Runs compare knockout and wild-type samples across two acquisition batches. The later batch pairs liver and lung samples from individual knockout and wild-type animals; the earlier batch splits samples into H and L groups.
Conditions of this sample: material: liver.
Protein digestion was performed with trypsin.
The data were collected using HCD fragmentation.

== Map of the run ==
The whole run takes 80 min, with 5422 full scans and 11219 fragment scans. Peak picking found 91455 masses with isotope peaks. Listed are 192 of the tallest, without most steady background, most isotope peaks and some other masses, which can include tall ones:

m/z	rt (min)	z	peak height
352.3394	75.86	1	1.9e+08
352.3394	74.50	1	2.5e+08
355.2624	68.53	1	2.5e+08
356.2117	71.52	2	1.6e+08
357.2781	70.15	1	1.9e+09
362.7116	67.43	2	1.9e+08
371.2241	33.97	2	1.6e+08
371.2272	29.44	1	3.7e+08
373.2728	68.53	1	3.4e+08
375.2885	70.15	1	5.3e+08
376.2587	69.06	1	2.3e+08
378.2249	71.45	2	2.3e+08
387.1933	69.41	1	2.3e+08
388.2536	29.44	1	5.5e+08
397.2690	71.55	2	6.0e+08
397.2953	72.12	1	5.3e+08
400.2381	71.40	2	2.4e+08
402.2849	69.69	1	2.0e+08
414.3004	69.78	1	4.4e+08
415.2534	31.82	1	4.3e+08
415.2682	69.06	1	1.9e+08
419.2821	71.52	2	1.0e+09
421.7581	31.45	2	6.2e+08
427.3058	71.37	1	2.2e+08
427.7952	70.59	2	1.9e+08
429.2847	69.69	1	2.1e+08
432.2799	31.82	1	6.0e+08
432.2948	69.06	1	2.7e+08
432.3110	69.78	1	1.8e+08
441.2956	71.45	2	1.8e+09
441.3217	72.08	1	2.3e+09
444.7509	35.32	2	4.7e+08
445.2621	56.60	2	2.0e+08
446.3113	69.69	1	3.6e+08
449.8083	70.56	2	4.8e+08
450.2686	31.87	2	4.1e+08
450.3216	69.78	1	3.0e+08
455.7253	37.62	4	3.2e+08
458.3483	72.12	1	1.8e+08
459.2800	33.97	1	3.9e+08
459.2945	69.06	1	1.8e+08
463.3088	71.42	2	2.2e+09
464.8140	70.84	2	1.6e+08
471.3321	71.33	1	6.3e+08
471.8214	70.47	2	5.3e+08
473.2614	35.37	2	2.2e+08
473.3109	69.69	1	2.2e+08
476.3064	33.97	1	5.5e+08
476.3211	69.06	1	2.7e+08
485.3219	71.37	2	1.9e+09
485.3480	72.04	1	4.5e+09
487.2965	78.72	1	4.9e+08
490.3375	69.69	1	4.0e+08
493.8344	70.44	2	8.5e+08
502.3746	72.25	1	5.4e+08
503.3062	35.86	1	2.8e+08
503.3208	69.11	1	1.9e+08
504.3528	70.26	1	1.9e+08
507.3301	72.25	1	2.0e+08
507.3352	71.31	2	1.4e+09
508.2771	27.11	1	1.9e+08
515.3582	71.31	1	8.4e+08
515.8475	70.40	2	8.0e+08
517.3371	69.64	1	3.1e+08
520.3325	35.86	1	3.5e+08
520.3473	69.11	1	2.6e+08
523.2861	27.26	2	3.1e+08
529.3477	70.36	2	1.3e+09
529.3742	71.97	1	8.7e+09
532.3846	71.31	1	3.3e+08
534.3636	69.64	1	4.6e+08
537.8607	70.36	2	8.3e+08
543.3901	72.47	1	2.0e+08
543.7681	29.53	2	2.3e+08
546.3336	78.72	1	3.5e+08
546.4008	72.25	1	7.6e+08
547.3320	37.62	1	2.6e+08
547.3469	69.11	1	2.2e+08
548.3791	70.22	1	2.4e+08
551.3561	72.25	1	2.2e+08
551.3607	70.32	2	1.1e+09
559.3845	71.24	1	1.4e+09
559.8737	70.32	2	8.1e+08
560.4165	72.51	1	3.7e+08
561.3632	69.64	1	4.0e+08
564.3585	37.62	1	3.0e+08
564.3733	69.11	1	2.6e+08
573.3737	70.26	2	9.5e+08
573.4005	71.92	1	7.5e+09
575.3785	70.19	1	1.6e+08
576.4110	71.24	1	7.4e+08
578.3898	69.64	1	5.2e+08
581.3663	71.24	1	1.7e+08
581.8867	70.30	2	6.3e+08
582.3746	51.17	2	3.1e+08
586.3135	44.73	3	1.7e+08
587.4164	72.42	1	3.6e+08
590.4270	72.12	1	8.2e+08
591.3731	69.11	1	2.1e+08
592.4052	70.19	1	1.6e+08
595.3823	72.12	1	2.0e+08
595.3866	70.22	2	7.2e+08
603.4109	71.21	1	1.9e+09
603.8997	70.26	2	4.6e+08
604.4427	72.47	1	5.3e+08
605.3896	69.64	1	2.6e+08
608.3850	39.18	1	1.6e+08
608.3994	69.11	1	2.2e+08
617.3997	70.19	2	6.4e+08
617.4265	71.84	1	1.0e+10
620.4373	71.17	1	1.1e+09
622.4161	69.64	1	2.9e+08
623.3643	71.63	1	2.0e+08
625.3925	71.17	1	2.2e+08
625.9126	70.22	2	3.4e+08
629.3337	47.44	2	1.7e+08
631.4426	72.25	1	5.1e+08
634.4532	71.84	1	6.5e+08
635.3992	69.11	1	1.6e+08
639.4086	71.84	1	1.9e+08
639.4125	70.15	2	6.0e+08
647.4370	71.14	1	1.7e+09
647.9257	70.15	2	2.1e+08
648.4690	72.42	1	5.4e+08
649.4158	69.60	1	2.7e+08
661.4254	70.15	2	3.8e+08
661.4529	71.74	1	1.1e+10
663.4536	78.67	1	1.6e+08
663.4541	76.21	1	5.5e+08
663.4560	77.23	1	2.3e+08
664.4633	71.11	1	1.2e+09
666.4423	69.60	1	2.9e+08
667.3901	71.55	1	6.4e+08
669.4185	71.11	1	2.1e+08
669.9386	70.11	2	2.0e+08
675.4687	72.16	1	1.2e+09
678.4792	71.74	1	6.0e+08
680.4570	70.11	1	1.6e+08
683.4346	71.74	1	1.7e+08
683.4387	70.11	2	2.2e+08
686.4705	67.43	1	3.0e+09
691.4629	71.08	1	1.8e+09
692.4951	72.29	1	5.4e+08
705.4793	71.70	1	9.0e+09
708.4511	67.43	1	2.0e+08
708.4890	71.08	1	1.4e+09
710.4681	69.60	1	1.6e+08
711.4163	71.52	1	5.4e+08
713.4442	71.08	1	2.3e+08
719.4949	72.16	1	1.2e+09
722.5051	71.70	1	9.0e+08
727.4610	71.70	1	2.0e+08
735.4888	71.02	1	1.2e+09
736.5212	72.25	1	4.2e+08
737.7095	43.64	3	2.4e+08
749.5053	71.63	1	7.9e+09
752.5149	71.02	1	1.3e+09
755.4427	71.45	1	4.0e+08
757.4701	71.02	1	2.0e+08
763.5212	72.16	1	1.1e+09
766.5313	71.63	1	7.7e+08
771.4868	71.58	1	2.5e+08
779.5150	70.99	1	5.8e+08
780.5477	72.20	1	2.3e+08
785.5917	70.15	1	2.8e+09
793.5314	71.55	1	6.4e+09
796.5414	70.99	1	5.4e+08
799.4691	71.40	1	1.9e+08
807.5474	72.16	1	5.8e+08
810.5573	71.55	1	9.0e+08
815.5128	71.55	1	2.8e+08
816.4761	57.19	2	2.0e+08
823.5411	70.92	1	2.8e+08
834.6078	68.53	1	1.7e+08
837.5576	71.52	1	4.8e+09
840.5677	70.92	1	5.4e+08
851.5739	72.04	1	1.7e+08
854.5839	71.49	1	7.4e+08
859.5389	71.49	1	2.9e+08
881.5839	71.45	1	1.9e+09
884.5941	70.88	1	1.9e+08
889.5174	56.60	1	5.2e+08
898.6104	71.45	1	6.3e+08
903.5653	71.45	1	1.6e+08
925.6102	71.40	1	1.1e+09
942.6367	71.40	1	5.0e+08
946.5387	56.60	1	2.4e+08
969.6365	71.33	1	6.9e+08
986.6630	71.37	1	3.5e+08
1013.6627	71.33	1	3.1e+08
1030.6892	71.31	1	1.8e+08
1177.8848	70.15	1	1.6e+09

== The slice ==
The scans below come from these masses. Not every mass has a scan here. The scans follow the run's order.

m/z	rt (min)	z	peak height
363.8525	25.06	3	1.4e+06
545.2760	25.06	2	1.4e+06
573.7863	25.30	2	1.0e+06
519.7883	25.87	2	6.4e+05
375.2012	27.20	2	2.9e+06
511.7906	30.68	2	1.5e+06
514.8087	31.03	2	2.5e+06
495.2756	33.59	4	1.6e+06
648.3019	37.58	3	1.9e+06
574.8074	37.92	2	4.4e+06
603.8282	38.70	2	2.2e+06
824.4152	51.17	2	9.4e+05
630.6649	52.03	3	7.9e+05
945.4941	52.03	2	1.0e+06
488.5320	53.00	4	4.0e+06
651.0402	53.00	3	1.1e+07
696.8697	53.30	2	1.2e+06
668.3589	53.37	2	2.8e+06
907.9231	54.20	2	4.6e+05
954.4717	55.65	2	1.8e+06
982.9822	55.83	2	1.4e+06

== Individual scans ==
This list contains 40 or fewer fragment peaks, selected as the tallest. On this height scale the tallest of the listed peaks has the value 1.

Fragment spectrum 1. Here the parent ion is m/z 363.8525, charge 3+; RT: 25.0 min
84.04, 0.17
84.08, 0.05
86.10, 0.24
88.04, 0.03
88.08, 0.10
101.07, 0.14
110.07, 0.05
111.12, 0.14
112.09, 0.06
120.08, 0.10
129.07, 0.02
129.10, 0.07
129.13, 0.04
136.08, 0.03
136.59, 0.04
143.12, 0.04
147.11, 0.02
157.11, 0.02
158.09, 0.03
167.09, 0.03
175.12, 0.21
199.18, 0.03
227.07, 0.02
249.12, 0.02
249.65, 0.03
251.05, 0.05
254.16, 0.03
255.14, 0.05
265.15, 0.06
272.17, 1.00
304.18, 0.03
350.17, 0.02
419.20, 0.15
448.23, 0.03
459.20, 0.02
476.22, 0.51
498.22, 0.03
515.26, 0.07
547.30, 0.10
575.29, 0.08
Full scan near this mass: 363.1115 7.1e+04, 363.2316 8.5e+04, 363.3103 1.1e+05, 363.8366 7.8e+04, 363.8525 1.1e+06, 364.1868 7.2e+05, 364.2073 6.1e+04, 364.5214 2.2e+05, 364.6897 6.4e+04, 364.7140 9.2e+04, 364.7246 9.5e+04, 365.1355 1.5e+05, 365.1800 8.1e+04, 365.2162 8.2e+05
Peptide call: RFDGVQDPR
Confidence in the match: 0.99
Alternative assignments: none found
Peak annotations:
175.12  y1
272.17  y2
136.59  y2 2+
515.26  y4
304.18  b2
419.20  b3
476.22  b4
575.29  b5
157.11  y1-H2O
158.09  y1-NH3
254.16  y2-H2O
255.14  y2-NH3
249.12  y4-H2O 2+
459.20  b4-NH3
448.23  a4
547.30  a5
84.04  imm. Q-NH3
88.04  imm. D
101.07  imm. Q
112.09  imm. R-NH3
120.08  imm. F

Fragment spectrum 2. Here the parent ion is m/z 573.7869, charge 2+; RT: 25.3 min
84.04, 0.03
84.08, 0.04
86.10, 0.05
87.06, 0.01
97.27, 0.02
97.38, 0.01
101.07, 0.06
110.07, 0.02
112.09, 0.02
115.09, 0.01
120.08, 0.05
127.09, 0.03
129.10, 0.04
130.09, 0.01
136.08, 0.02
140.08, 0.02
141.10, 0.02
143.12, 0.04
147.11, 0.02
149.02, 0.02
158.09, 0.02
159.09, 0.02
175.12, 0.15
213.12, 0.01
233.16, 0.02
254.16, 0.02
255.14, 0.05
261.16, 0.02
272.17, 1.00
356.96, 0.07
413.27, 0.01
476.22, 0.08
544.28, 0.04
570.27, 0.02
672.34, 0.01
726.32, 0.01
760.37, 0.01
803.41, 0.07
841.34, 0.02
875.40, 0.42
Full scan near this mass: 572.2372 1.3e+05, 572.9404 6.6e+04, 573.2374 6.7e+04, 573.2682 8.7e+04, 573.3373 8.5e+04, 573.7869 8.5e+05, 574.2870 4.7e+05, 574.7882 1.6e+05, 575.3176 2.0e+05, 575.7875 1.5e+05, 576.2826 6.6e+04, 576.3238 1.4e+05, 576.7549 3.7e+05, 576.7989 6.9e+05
Peptide call: (cam)-RFDGVQDPR
Confidence in the match: 0.45
Alternative assignments: RFD(cam)GVQDPR (0.20); none of these (0.35)
The site of the modification is ambiguous.
Peak annotations, assuming the first:
175.12  y1
272.17  y2
476.22  b3
760.37  b6
875.40  b7
158.09  y1-NH3
254.16  y2-H2O
255.14  y2-NH3
84.04  imm. Q-NH3
101.07  imm. Q
112.09  imm. R-NH3
120.08  imm. F

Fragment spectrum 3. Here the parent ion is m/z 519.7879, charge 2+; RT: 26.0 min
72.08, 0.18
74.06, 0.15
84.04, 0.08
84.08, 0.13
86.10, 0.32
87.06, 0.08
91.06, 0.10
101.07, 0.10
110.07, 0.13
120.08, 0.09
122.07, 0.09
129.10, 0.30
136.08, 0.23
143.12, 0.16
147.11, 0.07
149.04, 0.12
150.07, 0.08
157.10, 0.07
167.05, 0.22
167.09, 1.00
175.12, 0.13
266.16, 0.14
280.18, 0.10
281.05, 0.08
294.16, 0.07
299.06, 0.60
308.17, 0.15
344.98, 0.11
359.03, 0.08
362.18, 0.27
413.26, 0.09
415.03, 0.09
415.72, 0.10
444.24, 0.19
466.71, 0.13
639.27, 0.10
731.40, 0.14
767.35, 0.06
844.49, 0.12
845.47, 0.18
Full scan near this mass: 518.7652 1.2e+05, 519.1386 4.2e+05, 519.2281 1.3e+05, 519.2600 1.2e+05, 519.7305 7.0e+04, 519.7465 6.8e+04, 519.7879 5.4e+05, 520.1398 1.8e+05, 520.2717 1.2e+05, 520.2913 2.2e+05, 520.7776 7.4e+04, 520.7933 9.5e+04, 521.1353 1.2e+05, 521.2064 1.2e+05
Peptide call: H(cam)LVQESLR
Confidence in the match: 0.25
Alternative assignments: (cam)-HLVQESLR (0.15); none of these (0.60)
The site of the modification is ambiguous.
Peak annotations, assuming the first:
175.12  y1
731.40  y6
844.49  y7
308.17  b2
167.09  a1
280.18  a2
72.08  imm. V
84.04  imm. E-H2O
86.10  imm. L/I
101.07  imm. Q
110.07  imm. H

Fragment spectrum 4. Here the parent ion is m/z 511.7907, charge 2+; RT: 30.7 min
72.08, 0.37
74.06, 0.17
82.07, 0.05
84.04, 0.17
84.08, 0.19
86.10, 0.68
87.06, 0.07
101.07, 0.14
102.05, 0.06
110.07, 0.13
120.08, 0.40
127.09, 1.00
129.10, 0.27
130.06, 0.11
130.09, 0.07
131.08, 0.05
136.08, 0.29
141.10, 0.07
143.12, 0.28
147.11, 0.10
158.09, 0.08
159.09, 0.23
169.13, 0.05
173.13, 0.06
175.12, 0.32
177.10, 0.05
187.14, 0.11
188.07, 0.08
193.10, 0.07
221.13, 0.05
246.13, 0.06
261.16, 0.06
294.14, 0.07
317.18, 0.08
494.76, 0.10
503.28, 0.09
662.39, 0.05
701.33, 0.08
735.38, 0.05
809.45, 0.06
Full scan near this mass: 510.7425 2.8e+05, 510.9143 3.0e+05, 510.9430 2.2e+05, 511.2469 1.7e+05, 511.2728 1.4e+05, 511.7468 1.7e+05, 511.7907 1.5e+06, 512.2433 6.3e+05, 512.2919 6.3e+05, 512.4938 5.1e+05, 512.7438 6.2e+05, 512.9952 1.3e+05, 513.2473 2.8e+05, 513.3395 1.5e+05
Peptide call: (cam)-RFSVSTLR
Confidence in the match: 0.60
Alternative assignments: none of these (0.40)
Peak annotations:
175.12  y1
662.39  y6
809.45  y7
735.38  b6
158.09  y1-NH3
503.28  p-NH3 2+
72.08  imm. V
74.06  imm. T
86.10  imm. L/I
120.08  imm. F

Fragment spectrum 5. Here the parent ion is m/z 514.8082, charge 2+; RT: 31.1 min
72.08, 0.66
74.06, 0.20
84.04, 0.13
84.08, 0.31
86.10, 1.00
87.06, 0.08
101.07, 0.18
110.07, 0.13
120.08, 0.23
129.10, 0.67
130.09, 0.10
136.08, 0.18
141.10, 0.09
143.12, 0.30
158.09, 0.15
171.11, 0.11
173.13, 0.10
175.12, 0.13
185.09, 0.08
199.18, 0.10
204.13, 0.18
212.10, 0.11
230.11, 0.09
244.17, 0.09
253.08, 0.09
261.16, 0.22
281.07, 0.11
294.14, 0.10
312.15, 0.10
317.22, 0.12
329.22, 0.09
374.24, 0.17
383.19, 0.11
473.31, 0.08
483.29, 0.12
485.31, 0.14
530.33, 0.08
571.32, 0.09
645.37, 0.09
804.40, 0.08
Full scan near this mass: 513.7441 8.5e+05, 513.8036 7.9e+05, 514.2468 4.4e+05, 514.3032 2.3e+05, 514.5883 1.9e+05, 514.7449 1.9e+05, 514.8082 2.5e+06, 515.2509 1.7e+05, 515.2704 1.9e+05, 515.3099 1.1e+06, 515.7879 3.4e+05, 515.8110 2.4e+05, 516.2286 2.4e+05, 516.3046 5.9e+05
Peptide call: (cam)-ATAVVVNIGK
Confidence in the match: 0.40
Alternative assignments: none of these (0.60)
Peak annotations:
204.13  y2
317.22  y3
530.33  y5
230.11  b2
129.10  y1-H2O
130.09  y1-NH3
212.10  b2-H2O
101.07  a1
72.08  imm. V
74.06  imm. T
84.08  imm. K-NH3
86.10  imm. L/I
87.06  imm. N

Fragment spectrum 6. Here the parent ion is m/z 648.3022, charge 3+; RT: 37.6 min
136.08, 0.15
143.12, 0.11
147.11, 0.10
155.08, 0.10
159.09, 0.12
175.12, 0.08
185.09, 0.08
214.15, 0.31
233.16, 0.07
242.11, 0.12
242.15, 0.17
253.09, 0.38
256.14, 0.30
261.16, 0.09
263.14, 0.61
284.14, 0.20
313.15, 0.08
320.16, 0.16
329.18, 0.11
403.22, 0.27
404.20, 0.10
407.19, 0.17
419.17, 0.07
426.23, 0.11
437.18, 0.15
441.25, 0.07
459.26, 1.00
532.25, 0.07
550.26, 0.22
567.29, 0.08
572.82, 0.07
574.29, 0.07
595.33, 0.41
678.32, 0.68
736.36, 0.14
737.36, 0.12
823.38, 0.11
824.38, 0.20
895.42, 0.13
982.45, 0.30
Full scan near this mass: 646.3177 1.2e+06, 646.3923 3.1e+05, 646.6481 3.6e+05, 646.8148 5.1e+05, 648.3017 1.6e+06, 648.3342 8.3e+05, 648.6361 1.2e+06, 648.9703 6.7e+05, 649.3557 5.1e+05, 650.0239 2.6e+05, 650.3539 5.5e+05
Peptide call: HDPSLQPWSASYDPGSAK
Confidence in the match: 0.99
Alternative assignments: none found
Peak annotations:
147.11  y1
459.26  y5
574.29  y6
824.38  y8
895.42  y9
982.45  y10
253.09  b2
437.18  b4
550.26  b5
678.32  b6
441.25  y5-H2O
419.17  b4-H2O
532.25  b5-H2O
155.08  int. PG
185.09  int. PS
214.15  int. LQ-CO
242.11  int. PGS
242.15  int. LQ
256.14  int. PW-CO
284.14  int. PW
313.15  int. PGSA
329.18  int. SLQ
426.23  int. PSLQ
136.08  imm. Y
159.09  imm. W

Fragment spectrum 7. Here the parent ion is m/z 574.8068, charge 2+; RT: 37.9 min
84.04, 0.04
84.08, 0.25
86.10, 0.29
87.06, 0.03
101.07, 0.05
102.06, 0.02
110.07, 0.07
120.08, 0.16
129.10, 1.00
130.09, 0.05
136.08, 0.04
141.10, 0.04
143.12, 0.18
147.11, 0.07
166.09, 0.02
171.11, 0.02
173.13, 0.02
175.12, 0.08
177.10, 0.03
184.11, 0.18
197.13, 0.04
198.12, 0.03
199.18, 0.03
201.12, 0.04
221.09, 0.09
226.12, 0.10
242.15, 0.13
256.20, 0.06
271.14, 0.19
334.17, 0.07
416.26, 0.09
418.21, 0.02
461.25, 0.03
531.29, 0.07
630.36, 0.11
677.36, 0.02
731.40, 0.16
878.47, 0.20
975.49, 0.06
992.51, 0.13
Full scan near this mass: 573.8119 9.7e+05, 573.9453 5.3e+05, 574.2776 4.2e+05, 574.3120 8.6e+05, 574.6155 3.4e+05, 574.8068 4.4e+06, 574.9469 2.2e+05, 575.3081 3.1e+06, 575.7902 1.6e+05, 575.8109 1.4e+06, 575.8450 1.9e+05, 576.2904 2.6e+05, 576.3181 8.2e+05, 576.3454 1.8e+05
Peptide call: (cam)-VNFTVDQIR
Confidence in the match: 0.85
Alternative assignments: none of these (0.15)
Peak annotations:
175.12  y1
416.26  y3
531.29  y4
630.36  y5
731.40  y6
878.47  y7
992.51  y8
271.14  b2
418.21  b3
975.49  y8-NH3
129.10  a1
173.13  int. TV-CO
201.12  int. TV
242.15  int. QI
84.04  imm. Q-NH3
86.10  imm. L/I
87.06  imm. N
101.07  imm. Q
120.08  imm. F

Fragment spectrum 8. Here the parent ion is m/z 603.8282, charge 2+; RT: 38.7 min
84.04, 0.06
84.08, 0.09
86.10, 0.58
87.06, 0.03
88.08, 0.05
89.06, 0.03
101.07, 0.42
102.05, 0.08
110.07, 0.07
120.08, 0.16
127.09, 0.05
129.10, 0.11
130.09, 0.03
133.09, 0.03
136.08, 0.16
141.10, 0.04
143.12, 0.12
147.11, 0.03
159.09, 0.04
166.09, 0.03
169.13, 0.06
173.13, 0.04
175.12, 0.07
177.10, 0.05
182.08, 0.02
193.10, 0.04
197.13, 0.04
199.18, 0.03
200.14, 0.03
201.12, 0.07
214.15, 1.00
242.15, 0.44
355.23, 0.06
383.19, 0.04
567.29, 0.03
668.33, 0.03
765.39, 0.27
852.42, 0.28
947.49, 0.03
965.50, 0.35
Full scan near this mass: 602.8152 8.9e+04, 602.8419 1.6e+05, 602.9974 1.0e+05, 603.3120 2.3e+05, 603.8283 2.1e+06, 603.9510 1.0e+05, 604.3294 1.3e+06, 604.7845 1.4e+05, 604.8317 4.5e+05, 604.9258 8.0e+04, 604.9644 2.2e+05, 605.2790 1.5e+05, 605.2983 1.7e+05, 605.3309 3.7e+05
Peptide call: (cam)-ALLSPTFTSGR
Confidence in the match: 0.60
Alternative assignments: none of these (0.40)
Peak annotations:
175.12  y1
567.29  y5
668.33  y6
765.39  y7
383.19  y7 2+
852.42  y8
965.50  y9
242.15  b2
355.23  b3
947.49  y9-H2O
101.07  a1
214.15  a2
173.13  int. LS-CO
201.12  int. LS
86.10  imm. L/I
120.08  imm. F

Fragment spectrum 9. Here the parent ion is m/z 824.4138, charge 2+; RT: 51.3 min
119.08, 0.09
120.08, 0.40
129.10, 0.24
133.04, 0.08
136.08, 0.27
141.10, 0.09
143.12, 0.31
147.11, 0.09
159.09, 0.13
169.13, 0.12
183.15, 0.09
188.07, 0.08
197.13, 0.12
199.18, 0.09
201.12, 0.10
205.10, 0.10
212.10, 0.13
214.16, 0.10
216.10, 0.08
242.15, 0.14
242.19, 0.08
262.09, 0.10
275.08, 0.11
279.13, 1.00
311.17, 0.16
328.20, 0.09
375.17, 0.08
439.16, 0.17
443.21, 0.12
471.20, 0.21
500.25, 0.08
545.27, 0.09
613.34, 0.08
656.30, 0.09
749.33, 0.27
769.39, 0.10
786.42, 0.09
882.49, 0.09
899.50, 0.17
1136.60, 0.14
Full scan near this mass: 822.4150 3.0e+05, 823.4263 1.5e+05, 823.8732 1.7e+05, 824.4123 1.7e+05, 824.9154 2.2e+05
Peptide call: LGPNYLQIPVNC(cam)PY
Confidence in the match: 0.90
Alternative assignments: none found
Peak annotations:
279.13  y2
439.16  y3
749.33  y6
545.27  b5
786.42  b7
899.50  b8
769.39  b7-NH3
143.12  a2
169.13  int. PV-CO
197.13  int. PV
212.10  int. PN
214.16  int. LQ-CO
242.15  int. LQ
275.08  int. NC(cam)
311.17  int. PVN
375.17  int. PNY
471.20  int. PVNC(cam)
133.04  imm. C(cam)
136.08  imm. Y

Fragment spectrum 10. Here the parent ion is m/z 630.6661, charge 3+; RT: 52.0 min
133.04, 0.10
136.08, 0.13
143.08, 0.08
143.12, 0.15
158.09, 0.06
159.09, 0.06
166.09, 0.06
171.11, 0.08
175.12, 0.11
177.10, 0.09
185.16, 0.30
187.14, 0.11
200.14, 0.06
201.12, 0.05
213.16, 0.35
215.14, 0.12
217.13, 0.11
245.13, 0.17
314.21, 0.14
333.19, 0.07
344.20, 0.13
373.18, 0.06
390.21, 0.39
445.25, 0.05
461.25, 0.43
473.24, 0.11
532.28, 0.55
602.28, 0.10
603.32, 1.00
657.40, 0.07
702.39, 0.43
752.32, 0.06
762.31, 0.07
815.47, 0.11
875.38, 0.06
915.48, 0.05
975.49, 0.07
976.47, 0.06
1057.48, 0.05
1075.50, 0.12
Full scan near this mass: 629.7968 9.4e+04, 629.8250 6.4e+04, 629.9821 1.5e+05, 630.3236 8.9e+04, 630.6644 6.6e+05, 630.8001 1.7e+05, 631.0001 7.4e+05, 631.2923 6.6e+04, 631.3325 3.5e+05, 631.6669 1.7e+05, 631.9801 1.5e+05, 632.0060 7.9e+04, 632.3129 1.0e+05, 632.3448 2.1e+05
Peptide call: VLTPFVEEC(cam)LVAAAGGTR
Confidence in the match: 0.99
Alternative assignments: none found
Peak annotations:
175.12  y1
333.19  y3
390.21  y4
461.25  y5
532.28  y6
603.32  y7
702.39  y8
815.47  y9
213.16  b2
314.21  b3
657.40  b6
915.48  b8
1075.50  b9
158.09  y1-NH3
373.18  y4-NH3
185.16  a2
143.08  int. AA
143.12  int. VA-CO
171.11  int. VA
187.14  int. LT-CO
215.14  int. LT
217.13  int. PF-CO
245.13  int. PF
344.20  int. PFV
445.25  int. TPFV
473.24  int. PFVE
762.31  int. PFVEEC(cam)
133.04  imm. C(cam)

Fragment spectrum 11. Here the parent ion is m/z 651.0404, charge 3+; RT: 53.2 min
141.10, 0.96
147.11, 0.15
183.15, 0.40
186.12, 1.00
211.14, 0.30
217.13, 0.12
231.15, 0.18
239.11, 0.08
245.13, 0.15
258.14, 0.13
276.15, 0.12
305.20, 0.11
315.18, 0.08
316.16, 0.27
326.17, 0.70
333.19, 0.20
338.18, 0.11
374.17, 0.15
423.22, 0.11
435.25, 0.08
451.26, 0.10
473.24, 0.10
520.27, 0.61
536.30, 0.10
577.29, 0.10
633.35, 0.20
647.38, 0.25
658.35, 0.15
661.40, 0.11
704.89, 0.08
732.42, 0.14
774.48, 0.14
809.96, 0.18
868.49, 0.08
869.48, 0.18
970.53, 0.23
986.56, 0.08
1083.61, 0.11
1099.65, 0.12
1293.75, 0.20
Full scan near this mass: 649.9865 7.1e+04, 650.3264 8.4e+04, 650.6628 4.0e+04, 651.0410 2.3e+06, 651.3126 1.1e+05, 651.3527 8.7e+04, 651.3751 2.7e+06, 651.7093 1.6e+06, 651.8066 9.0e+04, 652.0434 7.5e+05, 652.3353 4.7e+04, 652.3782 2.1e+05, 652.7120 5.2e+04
Peptide call: (cam)-KFPLDPLITHVLPFEK
Confidence in the match: 0.90
Alternative assignments: none found
Peak annotations:
147.11  y1
276.15  y2
423.22  y3
520.27  y4
633.35  y5
732.42  y6
869.48  y7
435.25  y7 2+
970.53  y8
1083.61  y9
1293.75  y11
647.38  y11 2+
704.89  y12 2+
809.96  y14 2+
186.12  b1
333.19  b2
658.35  b5
868.49  b7
258.14  y2-H2O
315.18  b2-H2O
316.16  b2-NH3
305.20  a2
183.15  int. PL-CO
211.14  int. PL
217.13  int. FP-CO
239.11  int. TH
245.13  int. FP
326.17  int. PLD
338.18  int. THV
374.17  int. PFE
451.26  int. ITHV
473.24  int. FPLD
536.30  int. PLDPL
661.40  int. PLITHV

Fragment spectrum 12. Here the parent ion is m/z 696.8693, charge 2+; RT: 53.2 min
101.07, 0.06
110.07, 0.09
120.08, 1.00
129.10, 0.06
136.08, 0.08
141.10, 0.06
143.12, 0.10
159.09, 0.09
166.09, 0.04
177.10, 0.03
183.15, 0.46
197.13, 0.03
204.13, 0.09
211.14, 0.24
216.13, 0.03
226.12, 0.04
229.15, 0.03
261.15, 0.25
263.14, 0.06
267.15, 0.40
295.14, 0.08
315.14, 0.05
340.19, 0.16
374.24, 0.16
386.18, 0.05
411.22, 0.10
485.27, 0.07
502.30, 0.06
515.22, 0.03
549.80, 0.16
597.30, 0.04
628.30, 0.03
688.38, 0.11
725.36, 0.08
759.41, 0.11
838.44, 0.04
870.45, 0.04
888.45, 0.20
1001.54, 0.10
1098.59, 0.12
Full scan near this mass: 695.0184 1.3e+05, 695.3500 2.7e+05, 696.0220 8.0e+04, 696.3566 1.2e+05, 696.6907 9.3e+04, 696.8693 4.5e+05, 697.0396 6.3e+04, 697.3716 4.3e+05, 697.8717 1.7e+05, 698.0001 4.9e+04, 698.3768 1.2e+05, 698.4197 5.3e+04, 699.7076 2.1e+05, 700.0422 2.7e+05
Peptide call: not identified

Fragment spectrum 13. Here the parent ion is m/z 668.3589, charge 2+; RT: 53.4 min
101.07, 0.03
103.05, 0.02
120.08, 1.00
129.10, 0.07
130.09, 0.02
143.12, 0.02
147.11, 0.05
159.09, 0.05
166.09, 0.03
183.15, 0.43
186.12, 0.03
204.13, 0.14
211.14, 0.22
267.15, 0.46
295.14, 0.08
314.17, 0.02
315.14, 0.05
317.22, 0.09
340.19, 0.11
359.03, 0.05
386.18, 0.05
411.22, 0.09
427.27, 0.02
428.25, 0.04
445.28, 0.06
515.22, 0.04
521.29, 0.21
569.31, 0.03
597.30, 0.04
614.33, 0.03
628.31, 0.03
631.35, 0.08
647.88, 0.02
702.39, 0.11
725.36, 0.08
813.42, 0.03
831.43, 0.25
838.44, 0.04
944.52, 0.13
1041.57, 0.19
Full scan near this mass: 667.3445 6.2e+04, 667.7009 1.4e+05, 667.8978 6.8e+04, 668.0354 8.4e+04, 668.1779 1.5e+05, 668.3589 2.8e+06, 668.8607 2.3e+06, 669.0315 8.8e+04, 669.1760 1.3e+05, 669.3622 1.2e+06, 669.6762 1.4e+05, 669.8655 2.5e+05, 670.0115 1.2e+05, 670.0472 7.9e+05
Peptide call: FFPLEAWQIGK
Confidence in the match: 0.99
Alternative assignments: none found
Peak annotations:
147.11  y1
204.13  y2
317.22  y3
445.28  y4
631.35  y5
702.39  y6
831.43  y7
944.52  y8
1041.57  y9
521.29  y9 2+
295.14  b2
129.10  y1-H2O
130.09  y1-NH3
186.12  y2-H2O
427.27  y4-H2O
428.25  y4-NH3
614.33  y5-NH3
813.42  y7-H2O
267.15  a2
183.15  int. PL-CO
211.14  int. PL
314.17  int. LEA
315.14  int. WQ
340.19  int. PLE
386.18  int. AWQ
411.22  int. PLEA
515.22  int. EAWQ
597.30  int. PLEAW
725.36  int. PLEAWQ
101.07  imm. Q
120.08  imm. F
159.09  imm. W

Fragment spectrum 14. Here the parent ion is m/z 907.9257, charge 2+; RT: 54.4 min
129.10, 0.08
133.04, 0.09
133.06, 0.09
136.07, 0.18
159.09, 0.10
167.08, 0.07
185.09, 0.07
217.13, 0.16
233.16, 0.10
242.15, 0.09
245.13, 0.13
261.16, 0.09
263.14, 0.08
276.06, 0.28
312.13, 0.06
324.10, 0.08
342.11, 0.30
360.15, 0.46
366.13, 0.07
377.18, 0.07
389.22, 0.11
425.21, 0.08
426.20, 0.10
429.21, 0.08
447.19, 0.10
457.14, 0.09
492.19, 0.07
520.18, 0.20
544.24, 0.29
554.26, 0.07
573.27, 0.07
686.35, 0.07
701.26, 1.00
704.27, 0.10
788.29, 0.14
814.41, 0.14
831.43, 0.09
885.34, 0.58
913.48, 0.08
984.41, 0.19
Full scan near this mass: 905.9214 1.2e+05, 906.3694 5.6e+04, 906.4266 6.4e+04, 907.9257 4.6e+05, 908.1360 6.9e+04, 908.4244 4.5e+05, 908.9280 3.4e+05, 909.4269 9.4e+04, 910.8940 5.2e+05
Peptide call: FLQNSLGAVPSPFDC(cam)Y
Confidence in the match: 0.99
Alternative assignments: none found
Peak annotations:
342.11  y2
457.14  y3
701.26  y5
788.29  y6
885.34  y7
984.41  y8
261.16  b2
389.22  b3
831.43  b8
324.10  y2-H2O
686.35  b6-NH3
814.41  b8-NH3
913.48  b9-NH3
233.16  a2
167.08  int. PS-H2O
185.09  int. PS
217.13  int. PF-CO
242.15  int. LQ
245.13  int. PF
276.06  int. DC(cam)
360.15  int. PFD
429.21  int. PSPF
447.19  int. SPFD
520.18  int. PFDC(cam)
544.24  int. PSPFD
704.27  int. PSPFDC(cam)
133.04  imm. C(cam)
136.07  imm. Y

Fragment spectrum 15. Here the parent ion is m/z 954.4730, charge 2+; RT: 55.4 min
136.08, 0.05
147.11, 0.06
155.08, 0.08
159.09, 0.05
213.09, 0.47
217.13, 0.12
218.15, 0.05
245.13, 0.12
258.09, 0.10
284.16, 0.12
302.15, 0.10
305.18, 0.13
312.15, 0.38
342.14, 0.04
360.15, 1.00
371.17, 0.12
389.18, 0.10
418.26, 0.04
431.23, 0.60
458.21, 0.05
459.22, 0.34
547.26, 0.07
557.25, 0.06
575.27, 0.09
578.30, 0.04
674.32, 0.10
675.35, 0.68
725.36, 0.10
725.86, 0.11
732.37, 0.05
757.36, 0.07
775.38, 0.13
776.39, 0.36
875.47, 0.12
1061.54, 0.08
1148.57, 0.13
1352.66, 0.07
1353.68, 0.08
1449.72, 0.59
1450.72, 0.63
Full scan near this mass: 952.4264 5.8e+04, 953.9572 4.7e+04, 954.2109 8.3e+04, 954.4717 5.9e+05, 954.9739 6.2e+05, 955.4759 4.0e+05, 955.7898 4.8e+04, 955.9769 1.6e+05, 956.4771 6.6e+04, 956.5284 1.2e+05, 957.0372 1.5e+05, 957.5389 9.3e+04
Peptide call: FPDVPGFSWVTPC(cam)ISAK
Confidence in the match: 0.99
Alternative assignments: none found
Peak annotations:
147.11  y1
218.15  y2
305.18  y3
418.26  y4
578.30  y5
675.35  y6
776.39  y7
875.47  y8
1061.54  y9
1148.57  y10
1352.66  y12
1449.72  y13
725.36  y13 2+
245.13  b2
360.15  b3
459.22  b4
342.14  b3-H2O
217.13  a2
431.23  a4
155.08  int. PG
213.09  int. PD
258.09  int. PC(cam)
302.15  int. PGF
312.15  int. PDV
371.17  int. PC(cam)I
389.18  int. PGFS
458.21  int. VTPC(cam)
674.32  int. PGFSWV
159.09  imm. W
725.86  y13 2+ isotope
1353.68  y12 isotope
1450.72  y13 isotope

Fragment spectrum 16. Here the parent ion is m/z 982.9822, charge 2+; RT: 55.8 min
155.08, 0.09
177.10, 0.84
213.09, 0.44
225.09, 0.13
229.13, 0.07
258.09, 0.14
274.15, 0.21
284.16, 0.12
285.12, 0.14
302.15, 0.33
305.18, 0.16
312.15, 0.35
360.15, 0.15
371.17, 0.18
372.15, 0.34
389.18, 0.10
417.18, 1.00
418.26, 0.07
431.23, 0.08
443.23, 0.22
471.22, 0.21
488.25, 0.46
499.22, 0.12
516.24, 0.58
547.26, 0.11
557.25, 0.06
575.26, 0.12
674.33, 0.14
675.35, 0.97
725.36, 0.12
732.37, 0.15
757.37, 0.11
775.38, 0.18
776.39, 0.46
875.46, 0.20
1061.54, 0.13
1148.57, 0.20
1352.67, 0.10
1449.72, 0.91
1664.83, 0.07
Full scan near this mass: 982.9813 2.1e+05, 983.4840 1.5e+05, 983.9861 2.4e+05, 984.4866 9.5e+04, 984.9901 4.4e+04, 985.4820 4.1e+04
Against scan 15, the neutral mass is about 57.02 Da heavier. The peaks in common include that scan's y6, y7, y8, y9, y10, y12, y13 and y13 2+. Moved by the same mass: that scan's b2 to 302.15, b3 to 417.18, b4 to 516.24.
Peptide call: (cam)-FPDVPGFSWVTPC(cam)ISAK
Confidence in the match: 0.70
Alternative assignments: none of these (0.30)
Peak annotations:
305.18  y3
418.26  y4
675.35  y6
776.39  y7
875.46  y8
1061.54  y9
1148.57  y10
1352.67  y12
1449.72  y13
725.36  y13 2+
302.15  b2
417.18  b3
516.24  b4
177.10  a1
274.15  a2
389.18  a3
488.25  a4
155.08  int. PG
213.09  int. PD
258.09  int. PC(cam)
312.15  int. PDV
371.17  int. PC(cam)I
575.26  int. PGFSW
674.33  int. PGFSWV

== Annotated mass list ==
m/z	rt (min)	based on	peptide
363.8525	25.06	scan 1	RFDGVQDPR
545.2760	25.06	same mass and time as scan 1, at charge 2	RFDGVQDPR
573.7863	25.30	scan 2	(cam)-RFDGVQDPR (only a guess)
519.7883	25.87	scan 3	H(cam)LVQESLR (only a guess)
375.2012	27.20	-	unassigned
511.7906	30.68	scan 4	(cam)-RFSVSTLR (uncertain)
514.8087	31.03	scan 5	(cam)-ATAVVVNIGK (only a guess)
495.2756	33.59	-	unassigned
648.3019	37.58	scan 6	HDPSLQPWSASYDPGSAK
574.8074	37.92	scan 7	(cam)-VNFTVDQIR
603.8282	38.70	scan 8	(cam)-ALLSPTFTSGR (uncertain)
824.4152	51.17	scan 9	LGPNYLQIPVNC(cam)PY
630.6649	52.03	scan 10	VLTPFVEEC(cam)LVAAAGGTR
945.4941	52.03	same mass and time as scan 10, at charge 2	VLTPFVEEC(cam)LVAAAGGTR
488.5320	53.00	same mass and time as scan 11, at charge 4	(cam)-KFPLDPLITHVLPFEK
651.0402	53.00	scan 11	(cam)-KFPLDPLITHVLPFEK
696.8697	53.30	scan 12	unassigned
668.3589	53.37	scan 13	FFPLEAWQIGK
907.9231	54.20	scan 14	FLQNSLGAVPSPFDC(cam)Y
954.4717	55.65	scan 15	FPDVPGFSWVTPC(cam)ISAK
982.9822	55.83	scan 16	(cam)-FPDVPGFSWVTPC(cam)ISAK (uncertain)